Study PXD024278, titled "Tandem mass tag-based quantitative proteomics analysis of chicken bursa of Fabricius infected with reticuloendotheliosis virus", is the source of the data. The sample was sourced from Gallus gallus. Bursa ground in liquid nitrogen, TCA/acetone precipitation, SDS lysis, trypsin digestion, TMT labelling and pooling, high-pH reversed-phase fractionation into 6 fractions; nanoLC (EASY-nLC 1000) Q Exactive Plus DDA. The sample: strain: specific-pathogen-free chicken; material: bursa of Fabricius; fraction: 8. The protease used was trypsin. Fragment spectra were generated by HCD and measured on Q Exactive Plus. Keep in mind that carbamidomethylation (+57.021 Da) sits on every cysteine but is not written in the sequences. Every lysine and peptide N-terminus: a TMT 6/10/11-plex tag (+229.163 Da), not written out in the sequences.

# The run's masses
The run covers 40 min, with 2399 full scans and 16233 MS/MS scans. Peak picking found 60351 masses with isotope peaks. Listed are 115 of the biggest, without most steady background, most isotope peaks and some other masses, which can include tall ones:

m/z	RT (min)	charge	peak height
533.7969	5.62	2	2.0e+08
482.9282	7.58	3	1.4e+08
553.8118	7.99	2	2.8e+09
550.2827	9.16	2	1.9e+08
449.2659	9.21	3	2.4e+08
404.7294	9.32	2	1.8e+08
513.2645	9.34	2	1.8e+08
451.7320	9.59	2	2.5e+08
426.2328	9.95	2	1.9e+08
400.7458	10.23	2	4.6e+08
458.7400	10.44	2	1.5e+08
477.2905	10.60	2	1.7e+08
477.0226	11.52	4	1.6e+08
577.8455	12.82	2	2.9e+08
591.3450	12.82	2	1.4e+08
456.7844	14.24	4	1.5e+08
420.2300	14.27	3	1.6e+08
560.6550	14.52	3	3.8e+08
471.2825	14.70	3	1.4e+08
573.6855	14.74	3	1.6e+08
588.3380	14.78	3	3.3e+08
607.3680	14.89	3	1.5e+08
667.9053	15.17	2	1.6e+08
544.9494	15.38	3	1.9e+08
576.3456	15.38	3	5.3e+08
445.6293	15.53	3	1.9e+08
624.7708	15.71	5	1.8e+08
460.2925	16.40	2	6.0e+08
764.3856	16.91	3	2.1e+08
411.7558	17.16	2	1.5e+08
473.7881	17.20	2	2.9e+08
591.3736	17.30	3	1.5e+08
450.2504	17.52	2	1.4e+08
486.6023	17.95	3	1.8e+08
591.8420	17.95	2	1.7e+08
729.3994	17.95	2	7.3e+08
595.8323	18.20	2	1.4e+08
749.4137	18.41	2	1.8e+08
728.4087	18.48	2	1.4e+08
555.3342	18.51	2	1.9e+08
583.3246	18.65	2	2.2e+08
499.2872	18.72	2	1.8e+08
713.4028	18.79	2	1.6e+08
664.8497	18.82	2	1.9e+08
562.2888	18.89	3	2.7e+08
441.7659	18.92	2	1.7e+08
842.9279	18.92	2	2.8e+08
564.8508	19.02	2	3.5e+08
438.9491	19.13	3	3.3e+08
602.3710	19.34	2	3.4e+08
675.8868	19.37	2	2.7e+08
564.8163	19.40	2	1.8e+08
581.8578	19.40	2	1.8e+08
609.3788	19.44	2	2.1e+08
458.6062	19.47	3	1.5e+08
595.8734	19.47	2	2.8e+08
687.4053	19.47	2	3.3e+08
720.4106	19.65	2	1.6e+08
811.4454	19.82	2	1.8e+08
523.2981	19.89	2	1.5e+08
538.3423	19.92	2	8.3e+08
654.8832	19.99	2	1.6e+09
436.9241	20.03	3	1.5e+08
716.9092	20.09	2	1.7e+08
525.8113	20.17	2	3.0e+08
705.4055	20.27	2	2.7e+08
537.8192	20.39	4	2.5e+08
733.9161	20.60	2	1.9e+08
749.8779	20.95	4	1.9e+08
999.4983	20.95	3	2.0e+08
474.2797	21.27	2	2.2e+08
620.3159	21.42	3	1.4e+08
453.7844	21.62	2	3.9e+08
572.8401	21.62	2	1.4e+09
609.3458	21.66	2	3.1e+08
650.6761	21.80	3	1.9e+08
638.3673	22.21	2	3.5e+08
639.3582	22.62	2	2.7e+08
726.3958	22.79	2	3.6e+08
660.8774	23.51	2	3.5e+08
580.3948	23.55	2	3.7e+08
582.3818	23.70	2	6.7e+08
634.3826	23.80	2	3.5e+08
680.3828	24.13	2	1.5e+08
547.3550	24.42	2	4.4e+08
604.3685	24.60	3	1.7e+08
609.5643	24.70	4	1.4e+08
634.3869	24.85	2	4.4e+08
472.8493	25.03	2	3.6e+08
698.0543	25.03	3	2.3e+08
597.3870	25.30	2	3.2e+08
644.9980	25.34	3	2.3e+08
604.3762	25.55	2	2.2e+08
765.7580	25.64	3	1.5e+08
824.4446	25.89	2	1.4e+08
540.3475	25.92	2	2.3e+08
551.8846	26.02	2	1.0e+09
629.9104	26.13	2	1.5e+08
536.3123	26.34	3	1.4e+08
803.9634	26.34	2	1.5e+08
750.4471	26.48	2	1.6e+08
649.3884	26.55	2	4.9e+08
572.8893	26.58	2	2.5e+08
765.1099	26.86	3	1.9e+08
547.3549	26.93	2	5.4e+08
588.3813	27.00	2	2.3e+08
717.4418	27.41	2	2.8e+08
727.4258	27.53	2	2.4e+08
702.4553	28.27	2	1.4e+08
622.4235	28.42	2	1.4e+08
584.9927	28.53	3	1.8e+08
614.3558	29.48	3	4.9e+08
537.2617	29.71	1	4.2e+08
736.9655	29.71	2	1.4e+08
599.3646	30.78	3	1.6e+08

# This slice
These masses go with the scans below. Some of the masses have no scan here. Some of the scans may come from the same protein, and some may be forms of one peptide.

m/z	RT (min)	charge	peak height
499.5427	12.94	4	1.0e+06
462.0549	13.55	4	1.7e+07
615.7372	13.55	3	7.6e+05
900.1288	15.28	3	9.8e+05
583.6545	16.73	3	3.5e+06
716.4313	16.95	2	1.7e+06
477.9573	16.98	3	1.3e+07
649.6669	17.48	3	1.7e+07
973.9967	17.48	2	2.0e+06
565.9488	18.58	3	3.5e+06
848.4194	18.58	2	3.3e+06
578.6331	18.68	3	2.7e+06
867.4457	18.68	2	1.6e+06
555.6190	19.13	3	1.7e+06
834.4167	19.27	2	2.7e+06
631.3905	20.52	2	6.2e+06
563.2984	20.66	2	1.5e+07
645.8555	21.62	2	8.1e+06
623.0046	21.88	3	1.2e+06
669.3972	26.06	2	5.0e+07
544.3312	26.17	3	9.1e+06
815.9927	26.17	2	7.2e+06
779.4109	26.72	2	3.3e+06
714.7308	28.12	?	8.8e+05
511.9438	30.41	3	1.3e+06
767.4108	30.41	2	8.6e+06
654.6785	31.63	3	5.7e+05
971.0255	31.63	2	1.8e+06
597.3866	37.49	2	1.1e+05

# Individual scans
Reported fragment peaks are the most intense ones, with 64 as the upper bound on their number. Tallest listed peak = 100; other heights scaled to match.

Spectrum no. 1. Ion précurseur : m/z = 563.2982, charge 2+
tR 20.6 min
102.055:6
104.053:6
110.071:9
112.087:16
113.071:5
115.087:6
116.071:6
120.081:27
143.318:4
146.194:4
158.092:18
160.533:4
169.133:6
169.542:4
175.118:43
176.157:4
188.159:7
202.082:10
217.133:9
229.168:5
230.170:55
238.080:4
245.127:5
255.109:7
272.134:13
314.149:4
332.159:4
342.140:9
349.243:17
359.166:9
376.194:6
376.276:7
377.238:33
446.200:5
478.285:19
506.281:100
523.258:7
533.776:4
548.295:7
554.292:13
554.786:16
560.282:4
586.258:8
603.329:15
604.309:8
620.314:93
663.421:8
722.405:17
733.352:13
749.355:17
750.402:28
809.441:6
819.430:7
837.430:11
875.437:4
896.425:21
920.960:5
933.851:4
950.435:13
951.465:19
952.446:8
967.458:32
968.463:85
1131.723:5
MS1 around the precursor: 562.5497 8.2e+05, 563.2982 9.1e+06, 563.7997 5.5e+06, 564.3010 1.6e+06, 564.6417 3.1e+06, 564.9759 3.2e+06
Leading candidate: FEPFSNR, confident, 99%
Source protein: Calreticulin (Q6EE32)
Assignments: imm E at 102.055, imm R-NH3 at 112.087, imm F at 120.081, y1-NH3 at 158.092, y1 at 175.118, internal-SN at 202.082, internal-PF-CO at 217.133, whole tag at 230.170, internal-PF at 245.127, y2-NH3 at 272.134, internal-PFS-H2O at 314.149, internal-PFS at 332.159, a1 at 349.243, y3-NH3 at 359.166, y3 at 376.194, b1 at 377.238, internal-PFSN at 446.200, a2 at 478.285, b2 at 506.281, y4 at 523.258, precursor-H2O^2+ at 554.292, precursor-NH3^2+ at 554.786, b3 at 603.329, y5 at 620.314, a4 at 722.405, y6 at 749.355, b4 at 750.402, a5 at 809.441, b5-H2O at 819.430, b5 at 837.430, b6 at 951.465

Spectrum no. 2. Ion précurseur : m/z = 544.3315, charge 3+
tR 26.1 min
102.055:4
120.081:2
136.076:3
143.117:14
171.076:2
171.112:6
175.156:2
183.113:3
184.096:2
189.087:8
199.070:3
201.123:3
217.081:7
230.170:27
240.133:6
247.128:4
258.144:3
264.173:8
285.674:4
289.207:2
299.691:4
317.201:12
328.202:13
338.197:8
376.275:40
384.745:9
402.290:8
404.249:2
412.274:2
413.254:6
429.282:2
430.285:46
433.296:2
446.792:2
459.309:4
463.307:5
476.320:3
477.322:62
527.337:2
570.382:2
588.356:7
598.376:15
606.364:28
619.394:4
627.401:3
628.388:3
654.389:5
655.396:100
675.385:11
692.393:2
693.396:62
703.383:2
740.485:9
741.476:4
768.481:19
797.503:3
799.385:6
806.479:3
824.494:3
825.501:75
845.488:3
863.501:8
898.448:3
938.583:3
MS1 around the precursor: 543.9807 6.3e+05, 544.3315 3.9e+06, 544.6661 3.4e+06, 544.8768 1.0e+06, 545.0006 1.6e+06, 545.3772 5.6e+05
Leading candidate: SLPAGLGLSETK, confident, 99%
Source protein: ADP ribosylation factor interacting protein 1 (ARFIP1, A0A1D5P997)
Assignments: imm E at 102.055, internal-GL-CO at 143.117, internal-GL at 171.112, internal-LS-H2O at 183.113, internal-SE-CO at 189.087, internal-SE-H2O at 199.070, internal-LS at 201.123, internal-SE at 217.081, whole tag at 230.170, internal-GLS-H2O at 240.133, internal-GLS at 258.144, a1 at 289.207, b1 at 317.201, y4-H2O^2+ at 338.197, y1 at 376.275, a2 at 402.290, b2-H2O at 412.274, b2 at 430.285, y2-H2O at 459.309, y2 at 477.322, b3 at 527.337, a4 at 570.382, y3-H2O at 588.356, b4 at 598.376, y3 at 606.364, a5 at 627.401, b5 at 655.396, y4-H2O at 675.385, y4 at 693.396, a6 at 740.485, b6 at 768.481, a7 at 797.503, y5 at 806.479, b7 at 825.501, y6-H2O at 845.488, y6 at 863.501, b8 at 938.583

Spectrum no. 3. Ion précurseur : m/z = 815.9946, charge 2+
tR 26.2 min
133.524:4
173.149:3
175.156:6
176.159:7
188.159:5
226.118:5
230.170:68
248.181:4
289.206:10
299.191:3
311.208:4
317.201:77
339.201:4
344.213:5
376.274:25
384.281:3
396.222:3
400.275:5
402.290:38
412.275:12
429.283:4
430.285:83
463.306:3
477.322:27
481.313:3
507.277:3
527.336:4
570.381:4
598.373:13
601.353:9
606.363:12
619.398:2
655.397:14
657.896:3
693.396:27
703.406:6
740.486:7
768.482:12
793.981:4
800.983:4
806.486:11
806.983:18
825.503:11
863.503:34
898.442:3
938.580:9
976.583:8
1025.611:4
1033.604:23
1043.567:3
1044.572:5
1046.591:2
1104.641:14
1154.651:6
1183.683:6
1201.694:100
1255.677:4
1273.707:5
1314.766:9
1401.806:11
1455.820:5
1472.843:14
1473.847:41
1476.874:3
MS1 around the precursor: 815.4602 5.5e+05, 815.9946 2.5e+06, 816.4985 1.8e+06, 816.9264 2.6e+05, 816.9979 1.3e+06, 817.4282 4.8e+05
Same neutral mass as scan 2, at another charge and at about the same time. Recurring here: that scan's b7, b8, y1, y2, y3, y4, y5 and y6.
Leading candidate: SLPAGLGLSETK, confident, 99%
Source protein: ADP ribosylation factor interacting protein 1 (ARFIP1, A0A1D5P997)
Assignments: internal-PAG at 226.118, whole tag at 230.170, a1 at 289.206, b1 at 317.201, internal-LPAG at 339.201, y1 at 376.274, internal-PAGLG at 396.222, a2 at 402.290, b2-H2O at 412.275, b2 at 430.285, y2 at 477.322, b3 at 527.336, a4 at 570.381, b4 at 598.373, y10^2+ at 601.353, y3 at 606.363, b5 at 655.397, y11^2+ at 657.896, y4 at 693.396, a6 at 740.486, b6 at 768.482, y5 at 806.486, precursor-H2O^2+ at 806.983, b7 at 825.503, y6 at 863.503, b8 at 938.580, y7 at 976.583, b9 at 1025.611, y8 at 1033.604, y9 at 1104.641, b10 at 1154.651, y10-H2O at 1183.683, y10 at 1201.694, y11 at 1314.766

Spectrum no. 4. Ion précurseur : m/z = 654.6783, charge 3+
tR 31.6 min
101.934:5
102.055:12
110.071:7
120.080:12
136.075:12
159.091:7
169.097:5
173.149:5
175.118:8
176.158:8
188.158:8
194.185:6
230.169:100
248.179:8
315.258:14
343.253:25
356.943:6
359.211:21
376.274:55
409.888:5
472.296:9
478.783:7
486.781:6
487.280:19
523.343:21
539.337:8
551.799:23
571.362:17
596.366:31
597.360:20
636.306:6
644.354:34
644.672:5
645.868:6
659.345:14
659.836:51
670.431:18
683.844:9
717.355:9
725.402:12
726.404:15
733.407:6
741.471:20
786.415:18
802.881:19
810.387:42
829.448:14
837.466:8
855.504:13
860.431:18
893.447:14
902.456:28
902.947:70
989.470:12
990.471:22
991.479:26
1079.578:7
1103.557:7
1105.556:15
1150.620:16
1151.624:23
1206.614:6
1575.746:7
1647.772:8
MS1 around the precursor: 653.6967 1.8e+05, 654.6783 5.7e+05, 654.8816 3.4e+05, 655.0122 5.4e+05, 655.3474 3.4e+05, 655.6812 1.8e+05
Leading candidate: IWDSEELLEGYK + a sodium ion in place of a proton (+21.982 Da) (site open), probable, 90%
Source protein: Asparagine--tRNA ligase, cytoplasmic (RCJMB04_13p14, Q5ZK08)
Assignments: imm E at 102.055, imm Y at 136.075, imm W at 159.091, whole tag at 230.169, a1 at 315.258, b1 at 343.253, y1 at 376.274, y6^2+ at 487.280, y2 at 539.337, y7^2+ at 551.799, b3 at 644.354, y9^2+ at 659.836, y10^2+ at 717.355, y11^2+ at 810.387, b5 at 860.431, b6 at 989.470

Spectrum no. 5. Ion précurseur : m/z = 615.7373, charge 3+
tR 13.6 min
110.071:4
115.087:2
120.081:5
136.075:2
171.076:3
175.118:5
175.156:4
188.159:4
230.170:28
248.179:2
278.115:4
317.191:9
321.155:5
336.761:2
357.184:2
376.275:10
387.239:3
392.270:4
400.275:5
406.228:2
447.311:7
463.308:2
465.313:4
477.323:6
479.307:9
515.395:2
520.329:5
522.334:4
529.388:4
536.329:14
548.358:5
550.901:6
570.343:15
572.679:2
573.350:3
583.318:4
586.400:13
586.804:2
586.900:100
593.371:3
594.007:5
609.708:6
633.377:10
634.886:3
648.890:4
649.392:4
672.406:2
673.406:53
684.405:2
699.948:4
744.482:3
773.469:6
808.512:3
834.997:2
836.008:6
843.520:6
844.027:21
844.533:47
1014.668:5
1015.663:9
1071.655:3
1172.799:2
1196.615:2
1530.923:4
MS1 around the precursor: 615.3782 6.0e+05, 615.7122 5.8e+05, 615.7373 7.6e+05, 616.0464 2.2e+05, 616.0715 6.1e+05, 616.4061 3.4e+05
Leading candidate: KIKDPEAK, probable, 95%
Source protein: Calreticulin (Q6EE32)
Assignments: whole tag at 230.170, y1 at 376.275, y2 at 447.311, b3^2+ at 529.388, internal-KDP at 570.343, y6^2+ at 573.350, b4^2+ at 586.900, y4 at 673.406, b6^2+ at 699.948, b4 at 1172.799

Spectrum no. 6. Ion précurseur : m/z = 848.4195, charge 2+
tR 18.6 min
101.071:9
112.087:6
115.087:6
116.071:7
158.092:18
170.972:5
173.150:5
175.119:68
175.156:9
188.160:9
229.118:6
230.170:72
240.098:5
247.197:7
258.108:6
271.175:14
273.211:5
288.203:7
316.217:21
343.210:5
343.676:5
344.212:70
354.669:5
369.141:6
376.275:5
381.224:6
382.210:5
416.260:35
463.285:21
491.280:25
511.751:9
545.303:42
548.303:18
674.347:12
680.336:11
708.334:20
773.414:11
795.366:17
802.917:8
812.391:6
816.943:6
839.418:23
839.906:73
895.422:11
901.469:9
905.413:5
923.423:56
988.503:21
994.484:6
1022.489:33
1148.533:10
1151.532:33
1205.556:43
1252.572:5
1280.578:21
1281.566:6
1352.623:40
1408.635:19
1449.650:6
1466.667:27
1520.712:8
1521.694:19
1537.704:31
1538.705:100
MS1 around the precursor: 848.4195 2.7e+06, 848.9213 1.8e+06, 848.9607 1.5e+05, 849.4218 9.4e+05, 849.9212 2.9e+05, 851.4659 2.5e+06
Leading candidate: NFGCSQVEEQLR, confident, 99%
Source protein: Plasmalemma vesicle associated protein (PLVAP, A0A1L1RZT1)
Assignments: imm Q at 101.071, imm R-NH3 at 112.087, y1-NH3 at 158.092, y1 at 175.119, internal-VE at 229.118, whole tag at 230.170, internal-EQ-H2O at 240.098, internal-EQ at 258.108, y2-NH3 at 271.175, y2 at 288.203, a1 at 316.217, b1 at 344.212, y3 at 416.260, a2 at 463.285, b2 at 491.280, y4 at 545.303, b3 at 548.303, y5 at 674.347, a4 at 680.336, b4 at 708.334, y6 at 773.414, b5 at 795.366, precursor-H2O^2+ at 839.418, precursor-NH3^2+ at 839.906, a6 at 895.422, y7 at 901.469, b6-H2O at 905.413, b6 at 923.423, y8 at 988.503, b7 at 1022.489, y9 at 1148.533, b8 at 1151.532, y10 at 1205.556, b9 at 1280.578, y11 at 1352.623, b10 at 1408.635

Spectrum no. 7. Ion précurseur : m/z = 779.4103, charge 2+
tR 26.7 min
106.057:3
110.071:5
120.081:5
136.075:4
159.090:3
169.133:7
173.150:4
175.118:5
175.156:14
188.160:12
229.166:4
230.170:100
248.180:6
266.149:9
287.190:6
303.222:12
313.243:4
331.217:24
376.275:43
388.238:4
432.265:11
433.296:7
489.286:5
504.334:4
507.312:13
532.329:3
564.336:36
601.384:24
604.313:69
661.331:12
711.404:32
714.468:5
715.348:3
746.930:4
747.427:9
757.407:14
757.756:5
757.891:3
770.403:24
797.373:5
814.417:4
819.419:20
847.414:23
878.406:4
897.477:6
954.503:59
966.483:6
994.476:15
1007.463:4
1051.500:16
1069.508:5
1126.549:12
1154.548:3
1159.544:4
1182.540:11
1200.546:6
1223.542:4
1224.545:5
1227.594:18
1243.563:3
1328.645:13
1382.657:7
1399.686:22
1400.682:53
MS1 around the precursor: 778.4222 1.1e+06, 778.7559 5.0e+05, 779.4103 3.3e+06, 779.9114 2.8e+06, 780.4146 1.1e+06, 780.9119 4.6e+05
Leading candidate: TTGDGWFGMK, confident, 99%
Source protein: Deoxynucleotidyltransferase terminal interacting protein 2 (DNTTIP2, A0A8V0ZY18)
Assignments: imm F at 120.081, imm W at 159.090, whole tag at 230.170, a1 at 303.222, b1 at 331.217, y1 at 376.275, b2 at 432.265, b3 at 489.286, y2 at 507.312, y3 at 564.336, b4 at 604.313, b5 at 661.331, y4 at 711.404, precursor-H2O^2+ at 770.403, a6 at 819.419, b6 at 847.414, y5 at 897.477, y6 at 954.503, a7 at 966.483, b7 at 994.476, b8 at 1051.500, y8 at 1126.549, a9 at 1154.548, b9 at 1182.540, y9 at 1227.594

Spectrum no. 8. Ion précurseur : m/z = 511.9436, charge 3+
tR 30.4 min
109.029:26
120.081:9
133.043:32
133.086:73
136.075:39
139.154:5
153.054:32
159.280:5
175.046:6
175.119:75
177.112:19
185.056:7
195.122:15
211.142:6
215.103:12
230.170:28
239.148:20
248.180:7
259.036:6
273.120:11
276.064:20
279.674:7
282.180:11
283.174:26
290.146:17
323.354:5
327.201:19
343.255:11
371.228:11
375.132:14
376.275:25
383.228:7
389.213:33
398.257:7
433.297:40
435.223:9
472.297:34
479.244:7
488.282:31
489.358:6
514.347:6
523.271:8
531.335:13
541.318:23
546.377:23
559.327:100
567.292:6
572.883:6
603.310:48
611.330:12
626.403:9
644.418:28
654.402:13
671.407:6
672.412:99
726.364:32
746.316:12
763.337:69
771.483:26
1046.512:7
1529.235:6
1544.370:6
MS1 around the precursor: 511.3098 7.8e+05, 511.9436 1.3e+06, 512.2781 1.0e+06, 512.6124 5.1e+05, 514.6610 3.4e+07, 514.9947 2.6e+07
Leading candidate: LESLVCDVVDR, confident, 99%
Source protein: Asparagine--tRNA ligase, cytoplasmic (RCJMB04_13p14, Q5ZK08)
Assignments: imm C(cam) at 133.043, y1 at 175.119, internal-DV at 215.103, whole tag at 230.170, y2-NH3 at 273.120, internal-CD at 276.064, y2 at 290.146, b1 at 343.255, internal-VCD at 375.132, y3 at 389.213, b2 at 472.297, y8-H2O^2+ at 479.244, y4 at 488.282, a3 at 531.335, b3-H2O at 541.318, b3 at 559.327, y5 at 603.310, a4 at 644.418, b4-H2O at 654.402, b4 at 672.412, y6-NH3 at 746.316, y6 at 763.337, b5 at 771.483

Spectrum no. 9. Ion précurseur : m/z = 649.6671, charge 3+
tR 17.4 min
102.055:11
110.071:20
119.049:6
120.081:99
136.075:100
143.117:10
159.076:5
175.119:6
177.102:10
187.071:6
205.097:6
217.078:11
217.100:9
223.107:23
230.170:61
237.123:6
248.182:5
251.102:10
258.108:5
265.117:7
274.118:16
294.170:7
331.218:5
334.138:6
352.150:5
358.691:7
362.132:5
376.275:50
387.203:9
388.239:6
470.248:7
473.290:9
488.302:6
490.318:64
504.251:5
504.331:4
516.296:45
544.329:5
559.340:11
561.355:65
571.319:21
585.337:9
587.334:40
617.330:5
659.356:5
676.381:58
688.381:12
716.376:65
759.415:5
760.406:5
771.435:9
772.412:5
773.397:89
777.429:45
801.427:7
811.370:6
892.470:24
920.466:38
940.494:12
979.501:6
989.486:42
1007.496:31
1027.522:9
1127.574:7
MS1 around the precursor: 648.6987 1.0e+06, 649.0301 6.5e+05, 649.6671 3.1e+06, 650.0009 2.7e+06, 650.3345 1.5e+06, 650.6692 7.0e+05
Leading candidate: TGQAEGFSYTDANK, confident, 99%
Source protein: Cytochrome c (CYC, P67881)
Assignments: imm E at 102.055, imm F at 120.081, imm Y at 136.075, internal-EG-CO at 159.076, internal-GF-CO at 177.102, internal-EG at 187.071, internal-GF at 205.097, internal-SY-CO at 223.107, whole tag at 230.170, internal-YT-CO at 237.123, internal-SY at 251.102, internal-AEG at 258.108, internal-YT at 265.117, b1 at 331.218, internal-EGF at 334.138, internal-SYT at 352.150, y1 at 376.275, b2 at 388.239, y2-NH3 at 473.290, a3 at 488.302, y2 at 490.318, b3 at 516.296, y3-NH3 at 544.329, a4 at 559.340, y3 at 561.355, b4 at 587.334, y4-NH3 at 659.356, y4 at 676.381, a5 at 688.381, b5 at 716.376, y5-H2O at 759.415, y5-NH3 at 760.406, b6 at 773.397, y5 at 777.429, a7 at 892.470, b7 at 920.466, y6 at 940.494, a8 at 979.501, b8-H2O at 989.486, b8 at 1007.496, y7 at 1027.522

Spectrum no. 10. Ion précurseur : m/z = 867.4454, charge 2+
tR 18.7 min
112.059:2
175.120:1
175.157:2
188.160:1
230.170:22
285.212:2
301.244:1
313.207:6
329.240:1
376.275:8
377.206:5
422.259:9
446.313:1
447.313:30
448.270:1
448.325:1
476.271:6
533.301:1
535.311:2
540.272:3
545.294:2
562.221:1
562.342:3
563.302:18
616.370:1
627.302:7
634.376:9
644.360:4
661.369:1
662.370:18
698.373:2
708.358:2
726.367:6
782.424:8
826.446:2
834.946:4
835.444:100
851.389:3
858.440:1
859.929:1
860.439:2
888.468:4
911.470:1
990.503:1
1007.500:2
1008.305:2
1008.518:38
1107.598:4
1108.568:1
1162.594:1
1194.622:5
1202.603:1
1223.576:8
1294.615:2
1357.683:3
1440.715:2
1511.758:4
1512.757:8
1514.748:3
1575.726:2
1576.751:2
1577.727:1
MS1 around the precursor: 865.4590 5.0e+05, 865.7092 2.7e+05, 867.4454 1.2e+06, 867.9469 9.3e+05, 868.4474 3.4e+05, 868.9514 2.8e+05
Leading candidate: M[Oxidation]YSVPEGYDAK, confident, 99%
Source protein: Alpha-mannosidase (MAN2B2, A0A8V0Y9V3)
Assignments: whole tag at 230.170, y1 at 376.275, b1 at 377.206, y2 at 447.313, b2-CH4SO at 476.271, b2 at 540.272, y8-H2O^2+ at 545.294, y3 at 562.342, b3-CH4SO at 563.302, b3 at 627.302, b4-CH4SO at 662.370, a4 at 698.373, b4-H2O at 708.358, b4 at 726.367, y5 at 782.424, precursor-CH4SO^2+ at 835.444, precursor-H2O^2+ at 858.440, b6-CH4SO at 888.468, y6 at 911.470, y7-H2O at 990.503, y7 at 1008.518, y8 at 1107.598, y9 at 1194.622, b9-CH4SO at 1223.576, b10-CH4SO at 1294.615, y10 at 1357.683

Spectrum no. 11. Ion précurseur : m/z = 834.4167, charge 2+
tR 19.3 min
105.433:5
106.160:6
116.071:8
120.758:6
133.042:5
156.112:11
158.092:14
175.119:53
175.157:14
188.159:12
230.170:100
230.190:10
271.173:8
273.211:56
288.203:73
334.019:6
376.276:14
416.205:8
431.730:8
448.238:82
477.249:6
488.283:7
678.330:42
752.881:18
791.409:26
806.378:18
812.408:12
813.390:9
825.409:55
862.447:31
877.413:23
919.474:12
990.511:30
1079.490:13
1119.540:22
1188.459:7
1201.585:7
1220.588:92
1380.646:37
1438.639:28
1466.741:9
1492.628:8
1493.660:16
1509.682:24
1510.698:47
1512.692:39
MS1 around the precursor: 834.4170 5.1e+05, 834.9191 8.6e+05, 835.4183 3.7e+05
Leading candidate: not identified

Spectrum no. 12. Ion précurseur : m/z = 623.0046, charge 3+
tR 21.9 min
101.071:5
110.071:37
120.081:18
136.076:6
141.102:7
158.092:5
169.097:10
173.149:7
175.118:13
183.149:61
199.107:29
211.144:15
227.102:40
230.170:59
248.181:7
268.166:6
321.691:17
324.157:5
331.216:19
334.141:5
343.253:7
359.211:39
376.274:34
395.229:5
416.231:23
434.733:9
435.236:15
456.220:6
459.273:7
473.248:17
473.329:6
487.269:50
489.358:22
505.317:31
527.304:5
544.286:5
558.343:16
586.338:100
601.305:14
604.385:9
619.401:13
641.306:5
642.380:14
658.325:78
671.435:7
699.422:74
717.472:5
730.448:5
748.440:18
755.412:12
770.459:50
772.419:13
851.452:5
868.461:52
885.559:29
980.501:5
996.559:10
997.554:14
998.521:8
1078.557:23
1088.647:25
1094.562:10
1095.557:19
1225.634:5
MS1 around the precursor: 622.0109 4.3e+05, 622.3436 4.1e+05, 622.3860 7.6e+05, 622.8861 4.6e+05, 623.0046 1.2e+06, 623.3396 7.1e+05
Leading candidate: LYLEQSDFHEK, confident, 99%
Source protein: Gamma-tubulin complex component (TUBGCP5, A0A8V0XEE8)
Assignments: imm Q at 101.071, imm H at 110.071, imm F at 120.081, imm Y at 136.076, whole tag at 230.170, y3^2+ at 321.691, b1 at 343.253, y1 at 376.274, y4^2+ at 395.229, y2 at 505.317, b3 at 619.401, y3 at 642.380, b4 at 748.440, y4-NH3 at 772.419, b7 at 1078.557, b8 at 1225.634

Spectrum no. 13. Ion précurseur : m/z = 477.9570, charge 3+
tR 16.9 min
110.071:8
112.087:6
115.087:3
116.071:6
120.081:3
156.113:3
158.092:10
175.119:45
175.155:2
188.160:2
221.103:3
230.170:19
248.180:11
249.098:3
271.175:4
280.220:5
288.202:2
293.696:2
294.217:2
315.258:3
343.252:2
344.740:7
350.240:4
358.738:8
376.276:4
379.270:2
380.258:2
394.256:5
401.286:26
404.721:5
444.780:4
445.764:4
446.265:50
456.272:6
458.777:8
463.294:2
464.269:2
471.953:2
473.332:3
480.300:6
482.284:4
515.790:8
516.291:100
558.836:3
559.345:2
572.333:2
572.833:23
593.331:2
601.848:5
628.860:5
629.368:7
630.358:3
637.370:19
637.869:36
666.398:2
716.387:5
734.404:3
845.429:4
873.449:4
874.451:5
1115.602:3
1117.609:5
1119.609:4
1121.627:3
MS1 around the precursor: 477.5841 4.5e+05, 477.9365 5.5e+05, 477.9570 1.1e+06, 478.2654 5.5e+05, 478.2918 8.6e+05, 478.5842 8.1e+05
Leading candidate: KEAEDLLR, confident, 99%
Source protein: Asparagine--tRNA ligase, cytoplasmic (RCJMB04_13p14, Q5ZK08)
Assignments: imm R-NH3 at 112.087, y1-NH3 at 158.092, y1 at 175.119, whole tag at 230.170, y2-NH3 at 271.175, y2 at 288.202, b1^2+ at 294.217, b2^2+ at 358.738, b3^2+ at 394.256, y3 at 401.286, b4^2+ at 458.777, precursor-H2O^3+ at 471.953, b5^2+ at 516.291, b6^2+ at 572.833, y6 at 716.387, y7 at 845.429

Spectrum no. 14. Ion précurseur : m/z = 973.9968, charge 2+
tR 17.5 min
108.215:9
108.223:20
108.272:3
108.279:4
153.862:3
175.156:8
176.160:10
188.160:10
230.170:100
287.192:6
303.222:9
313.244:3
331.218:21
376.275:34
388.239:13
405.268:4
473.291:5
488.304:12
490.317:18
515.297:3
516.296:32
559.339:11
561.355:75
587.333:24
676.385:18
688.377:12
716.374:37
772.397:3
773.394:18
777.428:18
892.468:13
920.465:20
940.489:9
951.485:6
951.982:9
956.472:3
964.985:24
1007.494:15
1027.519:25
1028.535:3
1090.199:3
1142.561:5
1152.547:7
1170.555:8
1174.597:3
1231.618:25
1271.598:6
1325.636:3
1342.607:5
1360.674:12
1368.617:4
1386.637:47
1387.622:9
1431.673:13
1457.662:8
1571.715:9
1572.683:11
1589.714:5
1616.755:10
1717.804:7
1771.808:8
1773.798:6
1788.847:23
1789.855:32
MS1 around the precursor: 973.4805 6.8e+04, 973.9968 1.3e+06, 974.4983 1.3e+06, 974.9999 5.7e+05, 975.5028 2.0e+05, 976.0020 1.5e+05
Same neutral mass as scan 9, in a different charge state and at about the same time. Shared peaks include that scan's b8, y1, y2, y3, y4, y5, y6 and y7.
Leading candidate: TGQAEGFSYTDANK, confident, 99%
Source protein: Cytochrome c (CYC, P67881)
Assignments: whole tag at 230.170, a1 at 303.222, b1 at 331.218, y1 at 376.275, b2 at 388.239, y2-NH3 at 473.291, a3 at 488.304, y2 at 490.317, b3 at 516.296, a4 at 559.339, y3 at 561.355, b4 at 587.333, y4 at 676.385, a5 at 688.377, b5 at 716.374, b6 at 773.394, y5 at 777.428, a7 at 892.468, b7 at 920.465, y6 at 940.489, precursor-H2O^2+ at 964.985, b8 at 1007.494, y7 at 1027.519, a9 at 1142.561, b9-H2O at 1152.547, b9 at 1170.555, y8 at 1174.597, y9 at 1231.618, b10 at 1271.598, y10 at 1360.674, b11-H2O at 1368.617, b11 at 1386.637, y11 at 1431.673, b12 at 1457.662, b13 at 1571.715, y13 at 1616.755

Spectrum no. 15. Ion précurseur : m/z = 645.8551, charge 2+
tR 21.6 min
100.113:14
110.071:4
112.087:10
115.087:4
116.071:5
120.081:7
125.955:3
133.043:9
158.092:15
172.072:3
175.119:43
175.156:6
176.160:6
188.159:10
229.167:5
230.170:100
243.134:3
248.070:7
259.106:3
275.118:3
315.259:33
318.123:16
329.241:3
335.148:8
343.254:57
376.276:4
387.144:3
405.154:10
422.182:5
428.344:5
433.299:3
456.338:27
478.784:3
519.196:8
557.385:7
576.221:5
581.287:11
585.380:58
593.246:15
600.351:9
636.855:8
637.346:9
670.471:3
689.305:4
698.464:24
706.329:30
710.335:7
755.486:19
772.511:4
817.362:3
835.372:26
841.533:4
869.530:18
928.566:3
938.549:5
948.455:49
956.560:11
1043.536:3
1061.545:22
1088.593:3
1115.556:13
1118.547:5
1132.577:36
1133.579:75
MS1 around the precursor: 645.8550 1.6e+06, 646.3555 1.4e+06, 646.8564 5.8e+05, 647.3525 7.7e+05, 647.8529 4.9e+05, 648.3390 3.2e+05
Leading candidate: LIEIGNSCR, confident, 99%
Source protein: Kinesin-like protein KIF2A (KIF2A, Q5ZKV8)
Assignments: imm R-NH3 at 112.087, imm C(cam) at 133.043, y1-NH3 at 158.092, internal-GN at 172.072, y1 at 175.119, whole tag at 230.170, internal-IE at 243.134, internal-SC at 248.070, internal-GNS at 259.106, a1 at 315.259, y2-NH3 at 318.123, y2 at 335.148, b1 at 343.254, y3-NH3 at 405.154, y3 at 422.182, a2 at 428.344, b2 at 456.338, y4-NH3 at 519.196, a3 at 557.385, y5-NH3 at 576.221, b3 at 585.380, y5 at 593.246, precursor-H2O^2+ at 636.855, precursor-NH3^2+ at 637.346, a4 at 670.471, y6-NH3 at 689.305, b4 at 698.464, y6 at 706.329, b5 at 755.486, y7-H2O at 817.362, y7 at 835.372, a6 at 841.533, b6 at 869.530, a7 at 928.566, b7-H2O at 938.549, y8 at 948.455, b7 at 956.560

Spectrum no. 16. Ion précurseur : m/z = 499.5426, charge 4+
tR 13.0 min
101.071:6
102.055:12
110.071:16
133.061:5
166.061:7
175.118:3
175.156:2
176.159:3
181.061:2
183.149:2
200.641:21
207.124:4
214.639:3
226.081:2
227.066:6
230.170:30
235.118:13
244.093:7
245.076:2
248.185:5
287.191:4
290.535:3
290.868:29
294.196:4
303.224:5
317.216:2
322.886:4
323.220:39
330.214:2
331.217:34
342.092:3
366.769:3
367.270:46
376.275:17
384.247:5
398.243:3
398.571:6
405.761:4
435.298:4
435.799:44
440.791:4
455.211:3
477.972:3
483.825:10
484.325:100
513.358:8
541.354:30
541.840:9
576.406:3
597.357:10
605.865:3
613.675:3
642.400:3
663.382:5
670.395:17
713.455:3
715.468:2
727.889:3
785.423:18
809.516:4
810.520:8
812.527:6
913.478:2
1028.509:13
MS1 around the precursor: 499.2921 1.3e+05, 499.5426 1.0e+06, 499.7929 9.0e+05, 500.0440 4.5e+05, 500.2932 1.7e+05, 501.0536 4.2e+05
Leading candidate: TPLEDQDPHKK, confident, 99%
Source protein: Gamma-tubulin complex component (TUBGCP5, A0A8V0XEE8)
Assignments: imm Q at 101.071, imm E at 102.055, imm H at 110.071, internal-PH-CO at 207.124, internal-ED-H2O at 227.066, whole tag at 230.170, internal-PH at 235.118, internal-DQ at 244.093, internal-ED at 245.076, y3^3+ at 290.868, a1 at 303.224, y4^3+ at 323.220, b1 at 331.217, y2^2+ at 367.270, y1 at 376.275, y3^2+ at 435.799, internal-PLED at 455.211, y4^2+ at 484.325, a3 at 513.358, b3 at 541.354, y5^2+ at 541.840, y6-NH3^2+ at 597.357, y6^2+ at 605.865, a4 at 642.400, y7^2+ at 663.382, b4 at 670.395, b5 at 785.423, b6 at 913.478, b7 at 1028.509

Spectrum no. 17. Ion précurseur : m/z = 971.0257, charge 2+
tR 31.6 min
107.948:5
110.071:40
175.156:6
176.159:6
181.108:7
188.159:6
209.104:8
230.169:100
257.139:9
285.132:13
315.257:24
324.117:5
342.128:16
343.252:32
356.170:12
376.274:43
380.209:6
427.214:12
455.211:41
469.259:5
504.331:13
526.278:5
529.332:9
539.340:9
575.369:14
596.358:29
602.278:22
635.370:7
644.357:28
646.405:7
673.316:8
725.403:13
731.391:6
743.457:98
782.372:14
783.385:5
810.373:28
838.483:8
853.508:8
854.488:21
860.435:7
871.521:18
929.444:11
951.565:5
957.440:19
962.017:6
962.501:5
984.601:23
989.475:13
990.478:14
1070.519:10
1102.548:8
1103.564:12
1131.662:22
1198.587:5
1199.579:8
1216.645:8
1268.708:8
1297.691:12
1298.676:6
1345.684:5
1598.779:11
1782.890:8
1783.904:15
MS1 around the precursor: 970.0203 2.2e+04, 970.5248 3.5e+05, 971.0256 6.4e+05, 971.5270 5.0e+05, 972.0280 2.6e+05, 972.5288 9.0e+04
Leading candidate: IWDSEELLEGYK as its M+1 isotope, confident, 99%
Source protein: Asparagine--tRNA ligase, cytoplasmic (RCJMB04_13p14, Q5ZK08)
Assignments: whole tag at 230.169, a1 at 315.257, b1 at 343.252, y1 at 376.274, b2 at 529.332, y2 at 539.340, y3 at 596.358, b3 at 644.357, y4 at 725.403, b4 at 731.391, y5 at 838.483, b5 at 860.435, y6 at 951.565, precursor-NH3^2+ at 962.017, b6 at 989.475, b6 13C at 990.478, b7 at 1102.548

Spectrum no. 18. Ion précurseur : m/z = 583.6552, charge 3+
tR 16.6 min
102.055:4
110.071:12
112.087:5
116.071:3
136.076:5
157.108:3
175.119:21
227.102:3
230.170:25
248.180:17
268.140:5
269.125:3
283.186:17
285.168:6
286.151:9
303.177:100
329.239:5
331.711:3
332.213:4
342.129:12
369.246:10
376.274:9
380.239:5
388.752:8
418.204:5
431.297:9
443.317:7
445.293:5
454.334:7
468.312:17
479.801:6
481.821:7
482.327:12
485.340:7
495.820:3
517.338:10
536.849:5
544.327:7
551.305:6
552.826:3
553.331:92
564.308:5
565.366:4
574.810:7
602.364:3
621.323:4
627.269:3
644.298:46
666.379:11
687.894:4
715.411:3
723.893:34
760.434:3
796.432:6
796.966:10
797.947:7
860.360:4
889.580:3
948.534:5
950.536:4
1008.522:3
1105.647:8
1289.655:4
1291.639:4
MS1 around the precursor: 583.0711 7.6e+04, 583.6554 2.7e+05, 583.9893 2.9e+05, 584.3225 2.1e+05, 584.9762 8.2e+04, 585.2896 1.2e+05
Leading candidate: VRPPPLTDPEDQR, confident, 99%
Source protein: Large ribosomal subunit protein mL64 (GADD45GIP1, A0A8V0XK47)
Assignments: imm E at 102.055, imm R-NH3 at 112.087, y1-H2O at 157.108, y1 at 175.119, internal-PE at 227.102, whole tag at 230.170, b3-NH3^2+ at 283.186, y2-H2O at 285.168, y2-NH3 at 286.151, y2 at 303.177, b1 at 329.239, b4-NH3^2+ at 331.711, internal-DPE at 342.129, b5-NH3^2+ at 380.239, b5^2+ at 388.752, y3 at 418.204, b6^2+ at 445.293, b2-NH3 at 468.312, b2 at 485.340, b7^2+ at 495.820, b8-H2O^2+ at 544.327, b8^2+ at 553.331, b3-NH3 at 565.366, internal-PPPLTD at 621.323, y5-NH3 at 627.269, y5 at 644.298, b10^2+ at 666.379, b11^2+ at 723.893, b6 at 889.580, b8 at 1105.647

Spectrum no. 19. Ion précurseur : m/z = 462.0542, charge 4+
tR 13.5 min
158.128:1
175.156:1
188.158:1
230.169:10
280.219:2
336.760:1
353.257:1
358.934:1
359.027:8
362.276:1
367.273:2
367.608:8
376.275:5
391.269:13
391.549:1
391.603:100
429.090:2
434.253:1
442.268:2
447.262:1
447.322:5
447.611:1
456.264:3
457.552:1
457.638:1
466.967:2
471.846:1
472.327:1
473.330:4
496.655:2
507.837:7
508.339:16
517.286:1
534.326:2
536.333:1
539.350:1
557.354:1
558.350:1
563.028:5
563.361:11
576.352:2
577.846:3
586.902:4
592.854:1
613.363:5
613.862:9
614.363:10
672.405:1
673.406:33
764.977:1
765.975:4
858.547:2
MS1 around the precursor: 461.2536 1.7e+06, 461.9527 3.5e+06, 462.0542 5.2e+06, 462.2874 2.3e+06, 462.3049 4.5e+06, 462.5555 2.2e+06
Same neutral mass as scan 5, at another charge and at about the same time. Shared peaks include that scan's b4^2+, y1 and y4.
Leading candidate: KIKDPEAK, probable, 85%; other, unlikely, 15%
Source protein: Calreticulin (Q6EE32)
Assignments: whole tag at 230.169, b3^3+ at 353.257, y1 at 376.275, b4^3+ at 391.603, precursor-H2O^4+ at 457.552, b6^3+ at 466.967, y3-H2O at 558.350, y3 at 576.352, b4^2+ at 586.902, y4 at 673.406

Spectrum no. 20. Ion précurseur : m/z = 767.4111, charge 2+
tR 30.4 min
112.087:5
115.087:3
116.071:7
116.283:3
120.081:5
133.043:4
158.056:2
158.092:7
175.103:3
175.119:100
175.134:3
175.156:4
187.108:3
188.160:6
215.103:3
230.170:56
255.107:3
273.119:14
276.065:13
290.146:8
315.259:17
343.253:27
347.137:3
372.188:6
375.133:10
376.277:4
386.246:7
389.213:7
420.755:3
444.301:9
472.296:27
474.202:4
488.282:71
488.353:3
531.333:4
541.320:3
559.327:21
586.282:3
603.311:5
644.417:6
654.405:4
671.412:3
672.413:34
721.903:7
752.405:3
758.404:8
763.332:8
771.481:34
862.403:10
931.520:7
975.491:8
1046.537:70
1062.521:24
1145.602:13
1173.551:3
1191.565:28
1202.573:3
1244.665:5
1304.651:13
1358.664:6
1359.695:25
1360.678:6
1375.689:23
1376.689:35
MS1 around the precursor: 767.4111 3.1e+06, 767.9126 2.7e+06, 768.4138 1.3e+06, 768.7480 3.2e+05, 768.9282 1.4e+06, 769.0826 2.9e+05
The same neutral mass as scan 8, in a different charge state and at about the same time. The peaks in common include that scan's b4, b5, y1, y2, y3, y4, y5 and y6.
Leading candidate: LESLVCDVVDR, confident, 99%
Source protein: Asparagine--tRNA ligase, cytoplasmic (RCJMB04_13p14, Q5ZK08)
Assignments: imm R-NH3 at 112.087, imm C(cam) at 133.043, y1-NH3 at 158.092, y1 at 175.119, internal-DV-CO at 187.108, internal-DV at 215.103, whole tag at 230.170, y2-NH3 at 273.119, internal-CD at 276.065, y2 at 290.146, a1 at 315.259, b1 at 343.253, y3-NH3 at 372.188, internal-VCD at 375.133, y3 at 389.213, a2 at 444.301, b2 at 472.296, internal-VCDV at 474.202, y4 at 488.282, a3 at 531.333, b3-H2O at 541.320, b3 at 559.327, y5-NH3 at 586.282, y5 at 603.311, a4 at 644.417, b4-H2O at 654.405, b4 at 672.413, precursor-H2O^2+ at 758.404, y6 at 763.332, b5 at 771.481, y7 at 862.403, y8 at 975.491, b7 at 1046.537, y9 at 1062.521, b8 at 1145.602, y10-H2O at 1173.551, y10 at 1191.565, b9 at 1244.665, b10 at 1359.695

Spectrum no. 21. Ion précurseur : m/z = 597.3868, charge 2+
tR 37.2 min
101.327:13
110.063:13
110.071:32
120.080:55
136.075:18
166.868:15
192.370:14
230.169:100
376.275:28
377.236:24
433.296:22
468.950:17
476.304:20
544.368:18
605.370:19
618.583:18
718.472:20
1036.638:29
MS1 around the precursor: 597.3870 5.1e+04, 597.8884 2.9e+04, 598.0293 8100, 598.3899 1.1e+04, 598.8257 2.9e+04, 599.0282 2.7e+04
Leading candidate: FVLTAGK, confident, 98%
Source protein: Calreticulin (Q6EE32)
Assignments: imm F at 120.080, whole tag at 230.169, y1 at 376.275, b1 at 377.236, y2 at 433.296, b2 at 476.304, y4 at 605.370, y5 at 718.472

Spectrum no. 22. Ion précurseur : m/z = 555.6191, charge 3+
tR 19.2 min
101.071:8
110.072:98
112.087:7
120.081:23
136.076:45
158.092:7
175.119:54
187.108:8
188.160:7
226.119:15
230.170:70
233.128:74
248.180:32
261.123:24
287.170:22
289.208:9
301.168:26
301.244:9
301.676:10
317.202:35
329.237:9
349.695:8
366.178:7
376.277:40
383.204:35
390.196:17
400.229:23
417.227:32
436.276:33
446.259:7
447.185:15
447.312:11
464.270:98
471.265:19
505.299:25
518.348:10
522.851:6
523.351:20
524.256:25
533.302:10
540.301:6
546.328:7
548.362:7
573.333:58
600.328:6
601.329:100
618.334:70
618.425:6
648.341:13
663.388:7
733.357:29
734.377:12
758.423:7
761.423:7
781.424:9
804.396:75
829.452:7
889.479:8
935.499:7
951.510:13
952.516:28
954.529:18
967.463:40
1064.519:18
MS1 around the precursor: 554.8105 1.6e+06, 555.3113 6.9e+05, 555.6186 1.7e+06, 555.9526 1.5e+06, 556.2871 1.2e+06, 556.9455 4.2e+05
Leading candidate: SFHPYADFAPQR, confident, 99%
Source protein: Zinc fingers and homeoboxes protein 2 (ZHX2, A0A1D5PYW2)
Assignments: imm Q at 101.071, imm H at 110.072, imm R-NH3 at 112.087, imm F at 120.081, imm Y at 136.076, y1-NH3 at 158.092, y1 at 175.119, internal-PQ at 226.119, whole tag at 230.170, internal-PY-CO at 233.128, internal-PY at 261.123, a1 at 289.208, b3^2+ at 301.168, b1 at 317.202, b4^2+ at 349.695, y3-NH3 at 383.204, y3 at 400.229, a2 at 436.276, b2-H2O at 446.259, internal-PYAD at 447.185, b2 at 464.270, y4 at 471.265, b7^2+ at 524.256, a3 at 573.333, b3 at 601.329, y5 at 618.334, y6 at 733.357, y7 at 804.396, y8 at 967.463, y9 at 1064.519

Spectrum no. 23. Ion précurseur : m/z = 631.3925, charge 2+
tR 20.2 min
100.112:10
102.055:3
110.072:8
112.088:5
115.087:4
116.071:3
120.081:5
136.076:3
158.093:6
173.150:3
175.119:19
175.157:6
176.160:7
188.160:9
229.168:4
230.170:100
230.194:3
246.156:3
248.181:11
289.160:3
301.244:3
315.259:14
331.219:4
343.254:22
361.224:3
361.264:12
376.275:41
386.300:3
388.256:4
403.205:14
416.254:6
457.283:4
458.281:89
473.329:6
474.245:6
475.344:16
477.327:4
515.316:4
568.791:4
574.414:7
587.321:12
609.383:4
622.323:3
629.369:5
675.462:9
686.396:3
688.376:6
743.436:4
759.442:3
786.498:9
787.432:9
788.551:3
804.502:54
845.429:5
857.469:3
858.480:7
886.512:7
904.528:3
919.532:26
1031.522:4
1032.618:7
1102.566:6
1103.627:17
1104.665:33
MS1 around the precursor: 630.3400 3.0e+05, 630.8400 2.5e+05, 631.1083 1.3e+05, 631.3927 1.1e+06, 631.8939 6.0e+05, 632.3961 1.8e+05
Leading candidate: VEEVVTK, possible, 60%; other, possible, 40%
Source protein: Myoneurin (MYNN, A0A8V0YRJ1), if the peptide is right
Assignments: imm E at 102.055, whole tag at 230.170, a1 at 301.244, y1 at 376.275, b2 at 458.281, y2 at 477.327, b3 at 587.321, y4 at 675.462, b4 at 686.396, y5-H2O at 786.498, y5 at 804.502, b6 at 886.512

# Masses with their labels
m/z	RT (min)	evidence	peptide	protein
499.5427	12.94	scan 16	TPLEDQDPHKK	TUBGCP5
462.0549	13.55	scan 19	KIKDPEAK	Calreticulin (Q6EE32)
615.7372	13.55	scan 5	KIKDPEAK	Calreticulin (Q6EE32)
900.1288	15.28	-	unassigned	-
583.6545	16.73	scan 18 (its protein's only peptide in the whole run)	VRPPPLTDPEDQR	GADD45GIP1 (rests on one peptide)
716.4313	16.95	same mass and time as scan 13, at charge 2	KEAEDLLR	Asparagine--tRNA ligase, cytoplasmic (Q5ZK08)
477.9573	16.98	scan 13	KEAEDLLR	Asparagine--tRNA ligase, cytoplasmic (Q5ZK08)
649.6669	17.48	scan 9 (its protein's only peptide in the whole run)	TGQAEGFSYTDANK	CYC (rests on one peptide)
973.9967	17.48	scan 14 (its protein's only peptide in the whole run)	TGQAEGFSYTDANK	CYC (rests on one peptide)
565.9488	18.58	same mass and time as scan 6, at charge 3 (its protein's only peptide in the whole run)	NFGCSQVEEQLR	PLVAP (rests on one peptide)
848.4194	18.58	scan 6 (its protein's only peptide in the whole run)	NFGCSQVEEQLR	PLVAP (rests on one peptide)
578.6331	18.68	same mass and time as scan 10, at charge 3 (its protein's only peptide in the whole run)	M[Oxidation]YSVPEGYDAK	MAN2B2 (rests on one peptide)
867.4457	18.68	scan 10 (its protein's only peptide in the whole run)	M[Oxidation]YSVPEGYDAK	MAN2B2 (rests on one peptide)
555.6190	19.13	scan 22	SFHPYADFAPQR	ZHX2
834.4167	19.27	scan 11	unassigned	-
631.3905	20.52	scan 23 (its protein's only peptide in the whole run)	VEEVVTK (uncertain)	MYNN, if the peptide is right (rests on one peptide)
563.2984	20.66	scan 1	FEPFSNR	Calreticulin (Q6EE32)
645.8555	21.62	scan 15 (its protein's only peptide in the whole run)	LIEIGNSCR	KIF2A (rests on one peptide)
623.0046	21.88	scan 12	LYLEQSDFHEK	TUBGCP5
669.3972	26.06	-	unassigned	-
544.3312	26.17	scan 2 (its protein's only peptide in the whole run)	SLPAGLGLSETK	ARFIP1 (rests on one peptide)
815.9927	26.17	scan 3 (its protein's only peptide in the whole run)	SLPAGLGLSETK	ARFIP1 (rests on one peptide)
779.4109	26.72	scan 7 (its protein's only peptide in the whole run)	TTGDGWFGMK	DNTTIP2 (rests on one peptide)
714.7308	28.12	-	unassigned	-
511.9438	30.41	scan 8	LESLVCDVVDR	Asparagine--tRNA ligase, cytoplasmic (Q5ZK08)
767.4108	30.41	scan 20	LESLVCDVVDR	Asparagine--tRNA ligase, cytoplasmic (Q5ZK08)
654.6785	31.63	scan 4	IWDSEELLEGYK plus a sodium ion in place of a proton (+21.982 Da), site not determined	Asparagine--tRNA ligase, cytoplasmic (Q5ZK08)
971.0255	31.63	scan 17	IWDSEELLEGYK as its M+1 isotope	Asparagine--tRNA ligase, cytoplasmic (Q5ZK08)
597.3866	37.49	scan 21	FVLTAGK	Calreticulin (Q6EE32)

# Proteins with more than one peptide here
- Scans 1, 5, 19 and 21: 3 peptides of Calreticulin (Q6EE32). These scans cover residues 51-57, 83-89 and 209-216 of its 404 residues.
- Scans 4, 8, 13, 17 and 20: 3 peptides of Asparagine--tRNA ligase, cytoplasmic (RCJMB04_13p14, Q5ZK08). These scans cover residues 94-101, 365-375 and 490-501 of its 559 residues.
- Scans 12 and 16: 2 peptides of Gamma-tubulin complex component (TUBGCP5, A0A8V0XEE8). These scans cover residues 238-248 and 698-708 of its 1069 residues.